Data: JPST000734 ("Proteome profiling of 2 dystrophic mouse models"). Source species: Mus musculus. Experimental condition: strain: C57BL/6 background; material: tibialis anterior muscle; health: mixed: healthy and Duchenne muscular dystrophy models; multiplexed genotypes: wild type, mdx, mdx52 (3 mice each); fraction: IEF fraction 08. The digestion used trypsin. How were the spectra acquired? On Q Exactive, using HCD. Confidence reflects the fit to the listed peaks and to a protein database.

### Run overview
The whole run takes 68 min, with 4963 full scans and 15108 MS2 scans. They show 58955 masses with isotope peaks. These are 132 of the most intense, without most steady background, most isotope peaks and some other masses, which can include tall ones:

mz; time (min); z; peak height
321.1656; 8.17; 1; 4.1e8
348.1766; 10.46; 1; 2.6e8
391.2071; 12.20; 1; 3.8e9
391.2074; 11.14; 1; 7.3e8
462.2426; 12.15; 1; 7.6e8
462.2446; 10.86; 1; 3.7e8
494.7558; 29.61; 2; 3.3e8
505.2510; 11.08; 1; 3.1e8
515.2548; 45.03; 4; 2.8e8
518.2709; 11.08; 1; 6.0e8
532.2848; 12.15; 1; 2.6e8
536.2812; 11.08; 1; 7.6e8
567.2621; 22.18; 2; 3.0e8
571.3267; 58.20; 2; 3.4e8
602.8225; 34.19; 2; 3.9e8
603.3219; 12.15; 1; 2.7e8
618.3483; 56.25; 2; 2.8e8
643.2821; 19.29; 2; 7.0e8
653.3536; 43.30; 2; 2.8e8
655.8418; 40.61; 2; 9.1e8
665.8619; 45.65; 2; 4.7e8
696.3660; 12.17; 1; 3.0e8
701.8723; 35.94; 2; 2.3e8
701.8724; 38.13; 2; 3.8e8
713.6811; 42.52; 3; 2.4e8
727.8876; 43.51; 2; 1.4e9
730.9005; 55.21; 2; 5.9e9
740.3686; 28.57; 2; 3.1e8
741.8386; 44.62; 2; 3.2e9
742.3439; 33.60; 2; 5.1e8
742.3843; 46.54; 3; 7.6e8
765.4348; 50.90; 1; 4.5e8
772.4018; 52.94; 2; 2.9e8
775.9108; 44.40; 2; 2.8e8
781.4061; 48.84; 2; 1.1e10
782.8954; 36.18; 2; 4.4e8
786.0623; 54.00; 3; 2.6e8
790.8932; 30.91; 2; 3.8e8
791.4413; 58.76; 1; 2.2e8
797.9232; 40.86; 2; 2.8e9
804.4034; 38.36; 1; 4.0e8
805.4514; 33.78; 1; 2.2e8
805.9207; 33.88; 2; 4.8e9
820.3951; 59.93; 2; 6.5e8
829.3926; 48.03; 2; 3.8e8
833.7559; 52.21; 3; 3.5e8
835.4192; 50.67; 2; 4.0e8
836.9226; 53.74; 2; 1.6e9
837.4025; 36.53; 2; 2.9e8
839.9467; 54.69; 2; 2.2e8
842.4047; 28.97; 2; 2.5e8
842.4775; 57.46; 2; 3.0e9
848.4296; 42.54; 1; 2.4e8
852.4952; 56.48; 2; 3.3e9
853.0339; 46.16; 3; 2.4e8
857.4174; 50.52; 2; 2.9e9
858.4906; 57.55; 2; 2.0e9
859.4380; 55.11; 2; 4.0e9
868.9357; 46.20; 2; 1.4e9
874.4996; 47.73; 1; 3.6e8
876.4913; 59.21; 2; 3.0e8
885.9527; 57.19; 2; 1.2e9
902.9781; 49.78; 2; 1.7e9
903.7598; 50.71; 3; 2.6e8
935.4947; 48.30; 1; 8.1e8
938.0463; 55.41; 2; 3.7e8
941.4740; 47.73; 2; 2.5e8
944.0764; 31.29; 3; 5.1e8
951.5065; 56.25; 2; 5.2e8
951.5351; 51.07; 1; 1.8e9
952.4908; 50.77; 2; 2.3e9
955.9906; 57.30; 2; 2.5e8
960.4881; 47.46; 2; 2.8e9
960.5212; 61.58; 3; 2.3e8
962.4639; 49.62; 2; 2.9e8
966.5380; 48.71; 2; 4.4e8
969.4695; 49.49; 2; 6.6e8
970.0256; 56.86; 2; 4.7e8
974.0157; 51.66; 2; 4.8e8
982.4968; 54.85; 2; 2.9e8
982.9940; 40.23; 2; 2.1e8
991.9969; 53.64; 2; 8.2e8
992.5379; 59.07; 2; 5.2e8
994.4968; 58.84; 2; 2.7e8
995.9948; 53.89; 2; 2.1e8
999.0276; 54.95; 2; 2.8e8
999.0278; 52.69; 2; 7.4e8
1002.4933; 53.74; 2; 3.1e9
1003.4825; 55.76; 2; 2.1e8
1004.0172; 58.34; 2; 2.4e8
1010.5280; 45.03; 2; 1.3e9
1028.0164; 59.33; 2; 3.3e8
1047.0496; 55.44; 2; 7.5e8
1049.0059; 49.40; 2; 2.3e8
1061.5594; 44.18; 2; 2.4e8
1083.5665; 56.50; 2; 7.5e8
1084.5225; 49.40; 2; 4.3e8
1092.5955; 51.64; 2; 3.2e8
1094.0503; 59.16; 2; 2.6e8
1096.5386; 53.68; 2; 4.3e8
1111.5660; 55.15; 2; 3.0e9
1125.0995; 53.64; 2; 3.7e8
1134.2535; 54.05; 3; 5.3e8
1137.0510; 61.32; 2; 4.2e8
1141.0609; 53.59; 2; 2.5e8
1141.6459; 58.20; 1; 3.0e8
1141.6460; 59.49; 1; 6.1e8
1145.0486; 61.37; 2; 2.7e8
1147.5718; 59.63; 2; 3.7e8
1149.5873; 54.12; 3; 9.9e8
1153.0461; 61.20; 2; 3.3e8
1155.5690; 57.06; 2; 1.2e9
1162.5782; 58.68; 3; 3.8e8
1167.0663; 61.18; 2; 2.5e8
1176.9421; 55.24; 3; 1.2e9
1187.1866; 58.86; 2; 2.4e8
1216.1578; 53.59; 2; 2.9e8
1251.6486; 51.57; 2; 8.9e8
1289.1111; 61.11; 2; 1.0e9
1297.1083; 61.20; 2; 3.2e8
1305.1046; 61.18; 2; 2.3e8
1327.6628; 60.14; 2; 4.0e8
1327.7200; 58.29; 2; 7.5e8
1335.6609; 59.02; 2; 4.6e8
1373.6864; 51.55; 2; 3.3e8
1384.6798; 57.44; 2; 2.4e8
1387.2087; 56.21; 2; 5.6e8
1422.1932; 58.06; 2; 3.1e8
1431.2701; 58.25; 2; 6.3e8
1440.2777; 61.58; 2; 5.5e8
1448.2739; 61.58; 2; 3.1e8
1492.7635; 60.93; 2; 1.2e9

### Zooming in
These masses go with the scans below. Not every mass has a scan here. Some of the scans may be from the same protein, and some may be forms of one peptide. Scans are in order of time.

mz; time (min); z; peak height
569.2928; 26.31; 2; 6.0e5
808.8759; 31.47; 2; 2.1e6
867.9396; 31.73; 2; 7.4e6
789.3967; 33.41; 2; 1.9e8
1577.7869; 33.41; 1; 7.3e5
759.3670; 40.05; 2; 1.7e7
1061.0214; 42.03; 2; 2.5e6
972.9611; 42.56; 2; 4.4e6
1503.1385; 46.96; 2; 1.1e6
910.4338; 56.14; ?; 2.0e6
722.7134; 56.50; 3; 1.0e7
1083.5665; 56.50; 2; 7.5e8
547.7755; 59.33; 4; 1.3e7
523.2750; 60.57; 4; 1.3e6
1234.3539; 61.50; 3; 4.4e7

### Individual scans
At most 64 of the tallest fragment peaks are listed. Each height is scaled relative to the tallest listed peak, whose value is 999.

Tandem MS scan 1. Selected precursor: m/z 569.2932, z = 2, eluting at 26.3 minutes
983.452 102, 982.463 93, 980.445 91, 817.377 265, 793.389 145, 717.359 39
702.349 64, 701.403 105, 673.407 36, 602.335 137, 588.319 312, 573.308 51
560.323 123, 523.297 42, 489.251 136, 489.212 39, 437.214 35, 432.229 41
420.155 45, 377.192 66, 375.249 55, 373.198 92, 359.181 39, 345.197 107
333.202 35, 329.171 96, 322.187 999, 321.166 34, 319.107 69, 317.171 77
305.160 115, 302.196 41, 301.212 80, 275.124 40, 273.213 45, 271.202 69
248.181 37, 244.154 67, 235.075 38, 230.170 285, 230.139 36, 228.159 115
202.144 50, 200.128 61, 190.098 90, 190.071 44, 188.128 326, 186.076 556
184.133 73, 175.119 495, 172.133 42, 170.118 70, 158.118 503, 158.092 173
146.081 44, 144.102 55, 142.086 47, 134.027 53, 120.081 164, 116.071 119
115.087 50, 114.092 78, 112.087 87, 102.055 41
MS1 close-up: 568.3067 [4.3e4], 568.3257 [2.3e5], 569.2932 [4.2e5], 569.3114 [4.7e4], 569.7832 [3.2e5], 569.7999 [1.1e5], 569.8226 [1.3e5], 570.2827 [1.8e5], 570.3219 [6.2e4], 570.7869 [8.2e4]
Peptide: unknown

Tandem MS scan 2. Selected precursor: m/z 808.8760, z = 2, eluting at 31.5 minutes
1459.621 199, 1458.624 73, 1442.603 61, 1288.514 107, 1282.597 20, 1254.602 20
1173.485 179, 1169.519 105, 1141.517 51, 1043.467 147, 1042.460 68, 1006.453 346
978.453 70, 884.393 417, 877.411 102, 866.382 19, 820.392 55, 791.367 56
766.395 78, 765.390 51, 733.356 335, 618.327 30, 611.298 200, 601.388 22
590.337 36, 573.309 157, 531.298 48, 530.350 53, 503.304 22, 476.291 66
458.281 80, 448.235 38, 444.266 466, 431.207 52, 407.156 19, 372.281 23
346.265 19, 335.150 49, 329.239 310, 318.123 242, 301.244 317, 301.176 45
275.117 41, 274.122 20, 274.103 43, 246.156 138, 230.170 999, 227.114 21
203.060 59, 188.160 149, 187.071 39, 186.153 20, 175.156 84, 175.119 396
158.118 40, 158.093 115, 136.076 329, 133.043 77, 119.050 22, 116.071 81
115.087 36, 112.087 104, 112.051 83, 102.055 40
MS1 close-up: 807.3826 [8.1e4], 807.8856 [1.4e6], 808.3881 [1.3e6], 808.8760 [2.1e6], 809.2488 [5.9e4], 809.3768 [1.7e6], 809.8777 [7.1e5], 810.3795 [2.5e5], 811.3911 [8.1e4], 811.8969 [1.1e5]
Peptide: (tmt)-VDSSDSGEYIC(cam)R (firm, 99%)
Source protein: Titin (Ttn, A2ASS6)
Fragment matches:
imm. E	102.055
imm. R-NH3	112.087
imm. C(cam)	133.043
imm. Y	136.076
y1-NH3	158.093
y1	175.119
internal-GE	187.071
cleaved tag	230.170
internal-SGE	274.103
internal-IC(cam)	274.122
a1	301.244
y2-NH3	318.123
b1	329.239
y2	335.150
y3-NH3	431.207
b2	444.266
y3	448.235
a3	503.304
b3	531.298
a4	590.337
y4	611.298
b4	618.327
b5	733.356
b6	820.392
y7-H2O	866.382
b7	877.411
y7	884.393
a8	978.453
b8	1006.453
a9	1141.517
b9	1169.519
y10	1173.485
a10	1254.602
b10	1282.597
y11	1288.514

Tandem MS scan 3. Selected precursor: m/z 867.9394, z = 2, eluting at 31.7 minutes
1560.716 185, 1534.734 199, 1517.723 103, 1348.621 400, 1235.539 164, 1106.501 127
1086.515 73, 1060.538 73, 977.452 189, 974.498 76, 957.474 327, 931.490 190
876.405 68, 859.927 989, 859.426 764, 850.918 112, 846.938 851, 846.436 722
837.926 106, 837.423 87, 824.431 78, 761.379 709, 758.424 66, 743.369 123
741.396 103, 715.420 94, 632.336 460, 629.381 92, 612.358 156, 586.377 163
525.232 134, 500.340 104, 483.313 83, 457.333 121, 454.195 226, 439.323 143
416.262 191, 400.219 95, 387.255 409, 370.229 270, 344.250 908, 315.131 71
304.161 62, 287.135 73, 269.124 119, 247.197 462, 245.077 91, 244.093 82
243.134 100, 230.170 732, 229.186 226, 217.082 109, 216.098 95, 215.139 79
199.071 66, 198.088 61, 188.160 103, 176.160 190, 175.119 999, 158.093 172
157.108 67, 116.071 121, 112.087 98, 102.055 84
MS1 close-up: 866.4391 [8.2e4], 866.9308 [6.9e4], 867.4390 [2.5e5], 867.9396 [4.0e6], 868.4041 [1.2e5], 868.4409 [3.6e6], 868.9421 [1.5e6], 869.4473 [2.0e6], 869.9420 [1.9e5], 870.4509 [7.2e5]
Peptide: (tmt)-R(cit)LEETDESQLER (good, 90%)
Source protein: Titin (Ttn, A2ASS6)
Fragment matches:
imm. E	102.055
imm. R-NH3	112.087
y1-H2O	157.108
y1-NH3	158.093
y1	175.119
cleaved tag	230.170
y2-NH3	287.135
y2	304.161
b1	387.255
y3-NH3	400.219
b2-NH3	483.313
b2	500.340
b3-NH3	612.358
b3	629.381
y5	632.336
b4-NH3	741.396
y6-H2O	743.369
b4	758.424
y6	761.379
p-NH3^2	859.426
p-NH3^2 iso1	859.927
y7	876.405
b6-NH3	957.474
b6	974.498
y8	977.452
b7-NH3	1086.515
y9	1106.501
y10	1235.539
y11	1348.621

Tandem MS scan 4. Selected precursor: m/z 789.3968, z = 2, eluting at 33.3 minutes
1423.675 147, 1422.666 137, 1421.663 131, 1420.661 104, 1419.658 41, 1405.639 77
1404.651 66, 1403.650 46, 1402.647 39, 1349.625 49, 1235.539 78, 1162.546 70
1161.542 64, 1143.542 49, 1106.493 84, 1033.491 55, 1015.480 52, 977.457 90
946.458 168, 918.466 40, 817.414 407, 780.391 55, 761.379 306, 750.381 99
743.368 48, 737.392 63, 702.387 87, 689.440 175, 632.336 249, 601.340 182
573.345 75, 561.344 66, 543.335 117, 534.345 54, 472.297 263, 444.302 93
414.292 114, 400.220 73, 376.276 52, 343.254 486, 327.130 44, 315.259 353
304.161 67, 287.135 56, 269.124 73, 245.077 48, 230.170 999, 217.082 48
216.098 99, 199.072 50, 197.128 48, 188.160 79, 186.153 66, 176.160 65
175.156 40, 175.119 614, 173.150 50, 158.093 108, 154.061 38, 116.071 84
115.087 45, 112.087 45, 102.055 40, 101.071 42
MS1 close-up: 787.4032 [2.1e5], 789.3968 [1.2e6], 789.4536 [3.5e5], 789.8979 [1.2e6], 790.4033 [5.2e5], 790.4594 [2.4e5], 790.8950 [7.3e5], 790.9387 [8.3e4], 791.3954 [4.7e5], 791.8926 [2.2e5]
Against scan 3, the neutral mass is about 157.09 Da lighter. Shared peaks include that scan's y1, y2, y5, y6, y8, y9 and y10. Moved by the same mass: that scan's b2 to 343.254 (b1 here), b3 to 472.297 (b2 here), b4 to 601.340 (b3 here), b6 to 817.414 (b5 here).
Peptide: (tmt)-LEETDESQLER (firm, 99%)
Source protein: Titin (Ttn, A2ASS6)
Fragment matches:
imm. Q	101.071
imm. E	102.055
imm. R-NH3	112.087
y1-NH3	158.093
y1	175.119
internal-TD-H2O	199.072
internal-SQ	216.098
internal-TD	217.082
cleaved tag	230.170
internal-DE	245.077
y2-NH3	287.135
y2	304.161
a1	315.259
b1	343.254
y3-NH3	400.220
a2	444.302
b2	472.297
a3	573.345
b3	601.340
y5	632.336
b4	702.387
y6-H2O	743.368
y6	761.379
p-H2O^2	780.391
b5	817.414
a6	918.466
b6	946.458
y8	977.457
b7-H2O	1015.480
b7	1033.491
y9	1106.493
b8-H2O	1143.542
b8	1161.542
b8 iso1	1162.546
y10	1235.539

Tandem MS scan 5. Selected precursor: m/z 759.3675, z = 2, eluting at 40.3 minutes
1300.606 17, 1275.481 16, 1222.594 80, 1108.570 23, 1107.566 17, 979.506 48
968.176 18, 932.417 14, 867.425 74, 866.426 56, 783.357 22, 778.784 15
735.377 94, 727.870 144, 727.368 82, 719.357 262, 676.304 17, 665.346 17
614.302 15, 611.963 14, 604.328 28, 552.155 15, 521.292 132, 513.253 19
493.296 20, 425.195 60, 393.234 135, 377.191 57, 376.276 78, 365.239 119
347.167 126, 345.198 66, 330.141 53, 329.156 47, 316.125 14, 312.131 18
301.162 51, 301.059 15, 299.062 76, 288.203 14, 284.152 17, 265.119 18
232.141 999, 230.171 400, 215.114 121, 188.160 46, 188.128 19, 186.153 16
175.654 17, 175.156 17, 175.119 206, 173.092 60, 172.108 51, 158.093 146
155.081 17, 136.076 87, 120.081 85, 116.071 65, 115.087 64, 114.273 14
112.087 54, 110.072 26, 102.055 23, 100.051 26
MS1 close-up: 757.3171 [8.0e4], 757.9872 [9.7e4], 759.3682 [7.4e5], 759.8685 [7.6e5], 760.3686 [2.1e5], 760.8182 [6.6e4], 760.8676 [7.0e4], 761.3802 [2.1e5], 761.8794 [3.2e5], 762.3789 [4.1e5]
Peptide: (tmt)-YQM(ox)DFLQDGR (firm, 99%)
Source protein: Titin (Ttn, A2ASS6)
Fragment matches:
imm. R-NH3	112.087
imm. F	120.081
imm. Y	136.076
y1-NH3	158.093
y1	175.119
y2-NH3	215.114
cleaved tag	230.171
y2	232.141
y3-H2O	329.156
y3-NH3	330.141
y3	347.167
a1	365.239
b1	393.234
a2	493.296
b2	521.292
b3-CH4SO	604.328
b4-CH4SO	719.357
p-CH4SO^2	727.368
p-CH4SO^2 iso1	727.870
y6	735.377
b4	783.357
b5-CH4SO	866.426
b6-CH4SO	979.506
b7-CH4SO	1107.566
b7-CH4SO iso1	1108.570
b8-CH4SO	1222.594

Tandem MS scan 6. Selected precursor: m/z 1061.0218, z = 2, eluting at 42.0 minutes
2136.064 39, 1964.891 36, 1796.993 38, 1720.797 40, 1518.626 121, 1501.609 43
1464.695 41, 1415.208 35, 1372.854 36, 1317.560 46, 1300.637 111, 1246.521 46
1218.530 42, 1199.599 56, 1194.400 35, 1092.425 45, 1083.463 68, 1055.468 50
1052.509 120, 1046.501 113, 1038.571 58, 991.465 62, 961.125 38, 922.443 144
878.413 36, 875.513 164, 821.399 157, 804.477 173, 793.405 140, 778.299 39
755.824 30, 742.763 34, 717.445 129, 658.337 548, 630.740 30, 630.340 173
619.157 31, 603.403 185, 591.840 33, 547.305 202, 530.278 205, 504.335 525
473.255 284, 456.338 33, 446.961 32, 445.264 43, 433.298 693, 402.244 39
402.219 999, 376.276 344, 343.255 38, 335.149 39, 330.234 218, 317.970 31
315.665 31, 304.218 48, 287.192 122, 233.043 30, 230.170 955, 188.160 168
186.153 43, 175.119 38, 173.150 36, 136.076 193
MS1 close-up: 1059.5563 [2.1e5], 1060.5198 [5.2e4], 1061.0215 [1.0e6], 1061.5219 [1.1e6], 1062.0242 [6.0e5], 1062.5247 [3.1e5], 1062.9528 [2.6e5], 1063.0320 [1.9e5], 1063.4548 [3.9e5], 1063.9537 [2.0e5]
Peptide: no reliable match

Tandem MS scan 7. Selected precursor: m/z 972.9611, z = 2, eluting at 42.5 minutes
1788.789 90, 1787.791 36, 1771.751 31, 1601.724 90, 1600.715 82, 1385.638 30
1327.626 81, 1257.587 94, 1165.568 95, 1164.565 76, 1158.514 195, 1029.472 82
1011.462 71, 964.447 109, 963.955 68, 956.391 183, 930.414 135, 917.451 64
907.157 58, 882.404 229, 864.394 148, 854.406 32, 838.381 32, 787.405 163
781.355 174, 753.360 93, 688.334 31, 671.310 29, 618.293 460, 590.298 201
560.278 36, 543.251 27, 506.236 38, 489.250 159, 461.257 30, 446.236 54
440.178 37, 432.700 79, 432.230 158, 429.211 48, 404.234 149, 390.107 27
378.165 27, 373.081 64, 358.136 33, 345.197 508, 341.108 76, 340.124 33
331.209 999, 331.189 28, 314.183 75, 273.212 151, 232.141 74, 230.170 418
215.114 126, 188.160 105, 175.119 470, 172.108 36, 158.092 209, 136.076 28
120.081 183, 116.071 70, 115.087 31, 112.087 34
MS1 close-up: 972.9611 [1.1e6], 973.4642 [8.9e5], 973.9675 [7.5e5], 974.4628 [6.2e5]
Peptide: (tmt)-DSGEYTFEVQNDVGR (firm, 99%)
Source protein: Titin (Ttn, A2ASS6)
Fragment matches:
imm. R-NH3	112.087
imm. F	120.081
imm. Y	136.076
y1-NH3	158.092
y1	175.119
y2-NH3	215.114
cleaved tag	230.170
y2	232.141
y3-NH3	314.183
y3	331.209
b1	345.197
internal-QND	358.136
internal-TFE	378.165
a2	404.234
y4-NH3	429.211
b2	432.230
y4	446.236
a3	461.257
b3	489.250
y5-NH3	543.251
y5	560.278
a4	590.298
b4	618.293
y6-NH3	671.310
y6	688.334
a5	753.360
b5	781.355
y7	787.405
a6	854.406
b6-H2O	864.394
b6	882.404
p-H2O^2	963.955
p-NH3^2	964.447
b7-H2O	1011.462
b7	1029.472
b8	1158.514
y10	1164.565
y10 iso1	1165.568
b9	1257.587
y11	1327.626
b10	1385.638
y14	1600.715
y14 iso1	1601.724

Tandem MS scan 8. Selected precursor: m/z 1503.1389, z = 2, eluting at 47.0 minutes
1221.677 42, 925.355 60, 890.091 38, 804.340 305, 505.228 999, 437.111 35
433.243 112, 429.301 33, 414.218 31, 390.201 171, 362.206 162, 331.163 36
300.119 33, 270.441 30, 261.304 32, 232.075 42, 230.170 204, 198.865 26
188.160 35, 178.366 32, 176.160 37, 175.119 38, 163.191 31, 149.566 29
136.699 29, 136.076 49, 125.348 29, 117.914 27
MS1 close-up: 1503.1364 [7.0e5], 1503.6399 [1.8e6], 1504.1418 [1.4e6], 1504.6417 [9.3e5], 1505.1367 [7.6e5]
Peptide: (tmt)-C(cam)DPSDVGEYQC(cam)IIANEGGSC(cam)AC(cam)SAR (tentative, 60%)
Source protein: Titin (Ttn, A2ASS6), if the peptide is right
Fragment matches:
imm. Y	136.076
y1	175.119
cleaved tag	230.170
internal-C(cam)A	232.075
internal-DPS	300.119
a1	362.206
b1	390.201
b2	505.228
b5	804.340
y9	925.355

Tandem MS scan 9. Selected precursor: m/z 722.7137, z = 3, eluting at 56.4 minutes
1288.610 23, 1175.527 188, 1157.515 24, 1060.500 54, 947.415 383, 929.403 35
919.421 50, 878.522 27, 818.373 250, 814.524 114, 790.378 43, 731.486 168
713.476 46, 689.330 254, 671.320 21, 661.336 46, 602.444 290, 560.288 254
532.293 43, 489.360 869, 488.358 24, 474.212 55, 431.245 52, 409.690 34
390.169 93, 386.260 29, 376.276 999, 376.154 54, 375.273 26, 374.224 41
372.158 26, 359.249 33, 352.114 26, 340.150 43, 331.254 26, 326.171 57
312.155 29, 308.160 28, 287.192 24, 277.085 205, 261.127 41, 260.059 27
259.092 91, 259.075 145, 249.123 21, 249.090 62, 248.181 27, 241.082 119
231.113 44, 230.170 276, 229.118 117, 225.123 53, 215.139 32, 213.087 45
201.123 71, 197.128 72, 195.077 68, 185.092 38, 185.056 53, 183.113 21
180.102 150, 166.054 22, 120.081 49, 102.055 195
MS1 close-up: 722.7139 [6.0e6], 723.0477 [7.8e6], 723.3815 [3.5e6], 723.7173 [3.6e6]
Peptide: (tmt)-GSGEEEEIDIM(ox)ELLK(tmt) (firm, 99%)
Source protein: Titin (Ttn, A2ASS6)
Fragment matches:
imm. E	102.055
internal-ID-CO	201.123
internal-ID	229.118
cleaved tag	230.170
internal-EE-H2O	241.082
internal-M(ox)E-CO	249.090
internal-M(ox)E-H2O	259.075
internal-EE	259.092
internal-IM(ox)	261.127
internal-M(ox)E	277.085
b1	287.192
y1-NH3	359.249
internal-IM(ox)E-H2O	372.158
b2	374.224
internal-DIM(ox)	376.154
y1	376.276
internal-IM(ox)E	390.169
b3	431.245
y2	489.360
a4	532.293
b4	560.288
y3	602.444
a5	661.336
b5-H2O	671.320
b5	689.330
y4-H2O	713.476
y4	731.486
a6	790.378
y5-CH4SO	814.524
b6	818.373
y5	878.522
a7	919.421
b7-H2O	929.403
b7	947.415
b8	1060.500
b9-H2O	1157.515
b9	1175.527
b10	1288.610

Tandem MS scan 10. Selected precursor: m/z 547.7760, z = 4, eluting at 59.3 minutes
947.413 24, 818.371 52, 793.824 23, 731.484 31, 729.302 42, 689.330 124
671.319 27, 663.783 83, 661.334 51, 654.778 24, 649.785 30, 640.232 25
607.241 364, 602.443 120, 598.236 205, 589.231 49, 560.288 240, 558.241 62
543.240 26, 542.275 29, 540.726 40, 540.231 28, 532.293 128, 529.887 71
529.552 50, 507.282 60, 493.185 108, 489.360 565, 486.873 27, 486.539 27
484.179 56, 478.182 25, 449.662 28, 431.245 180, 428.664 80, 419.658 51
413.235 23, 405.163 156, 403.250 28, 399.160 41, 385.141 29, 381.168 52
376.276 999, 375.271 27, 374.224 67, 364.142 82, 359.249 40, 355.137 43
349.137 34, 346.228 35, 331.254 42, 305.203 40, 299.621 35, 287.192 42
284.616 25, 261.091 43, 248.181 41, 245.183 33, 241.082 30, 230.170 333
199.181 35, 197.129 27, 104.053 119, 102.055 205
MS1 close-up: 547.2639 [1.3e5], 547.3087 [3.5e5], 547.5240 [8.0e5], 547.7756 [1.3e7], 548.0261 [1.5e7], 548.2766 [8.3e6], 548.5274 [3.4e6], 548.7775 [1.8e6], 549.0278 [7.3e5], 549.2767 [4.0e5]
Peptide: no reliable match

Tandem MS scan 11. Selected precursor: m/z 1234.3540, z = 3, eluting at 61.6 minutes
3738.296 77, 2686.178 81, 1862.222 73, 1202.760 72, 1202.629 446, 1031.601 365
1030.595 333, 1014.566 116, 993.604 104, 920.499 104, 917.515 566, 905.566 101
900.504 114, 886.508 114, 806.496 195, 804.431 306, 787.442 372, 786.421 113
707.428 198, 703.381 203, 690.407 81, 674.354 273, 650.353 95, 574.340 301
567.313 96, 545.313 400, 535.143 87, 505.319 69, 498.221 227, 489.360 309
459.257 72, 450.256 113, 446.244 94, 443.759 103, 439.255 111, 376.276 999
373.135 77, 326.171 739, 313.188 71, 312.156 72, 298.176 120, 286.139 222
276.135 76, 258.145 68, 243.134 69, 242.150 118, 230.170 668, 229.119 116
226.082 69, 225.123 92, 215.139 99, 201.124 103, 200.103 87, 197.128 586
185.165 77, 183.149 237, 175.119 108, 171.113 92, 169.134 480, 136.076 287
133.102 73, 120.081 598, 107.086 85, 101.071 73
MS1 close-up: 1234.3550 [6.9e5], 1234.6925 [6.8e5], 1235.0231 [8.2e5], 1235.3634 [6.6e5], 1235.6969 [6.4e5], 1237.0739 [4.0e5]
Peptide: (tmt)-LSDASTLIGDPVELQAVVEGFQPISVVW(diox)LK(tmt) (tentative, 40%)
Source protein: Titin (Ttn, A2ASS6), if the peptide is right
Fragment matches:
imm. Q	101.071
imm. F	120.081
cleaved tag	230.170
internal-IGD	286.139
internal-PIS	298.176
internal-DPV	312.156
internal-LQA	313.188
internal-PVE	326.171
y1	376.276
internal-PVEL	439.255
y2	489.360
b3	545.313
internal-PVELQ	567.313
y3-NH3	690.407
b5	703.381
y3	707.428
b6-H2O	786.421
b6	804.431
y4	806.496
y5	905.566
b7	917.515
b8	1030.595
b8 iso1	1031.601

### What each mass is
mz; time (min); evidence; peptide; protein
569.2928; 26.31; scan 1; not assigned; -
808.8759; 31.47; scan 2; (tmt)-VDSSDSGEYIC(cam)R; Ttn
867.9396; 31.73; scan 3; (tmt)-R(cit)LEETDESQLER; Ttn
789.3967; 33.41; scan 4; (tmt)-LEETDESQLER; Ttn
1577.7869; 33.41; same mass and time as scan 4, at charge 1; (tmt)-LEETDESQLER; Ttn
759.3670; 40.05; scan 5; (tmt)-YQM(ox)DFLQDGR; Ttn
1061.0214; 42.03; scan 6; not assigned; -
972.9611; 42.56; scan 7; (tmt)-DSGEYTFEVQNDVGR; Ttn
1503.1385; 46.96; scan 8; (tmt)-C(cam)DPSDVGEYQC(cam)IIANEGGSC(cam)AC(cam)SAR (uncertain); Ttn, if the peptide is right
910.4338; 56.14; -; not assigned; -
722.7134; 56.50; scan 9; (tmt)-GSGEEEEIDIM(ox)ELLK(tmt); Ttn
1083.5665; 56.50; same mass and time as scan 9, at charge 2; (tmt)-GSGEEEEIDIM(ox)ELLK(tmt); Ttn
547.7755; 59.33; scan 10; not assigned; -
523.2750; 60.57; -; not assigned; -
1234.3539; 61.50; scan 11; (tmt)-LSDASTLIGDPVELQAVVEGFQPISVVW(diox)LK(tmt) (only a guess); Ttn, if the peptide is right

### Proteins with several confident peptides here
- Scans 2, 3, 4, 5, 7 and 9: 6 peptides of Titin (Ttn, A2ASS6). These scans cover residues 1339-1348, 1448-1459, 5533-5547, 8911-8922 and 9458-9472 of its 35213 residues. Scans 8 and 11 may belong here too.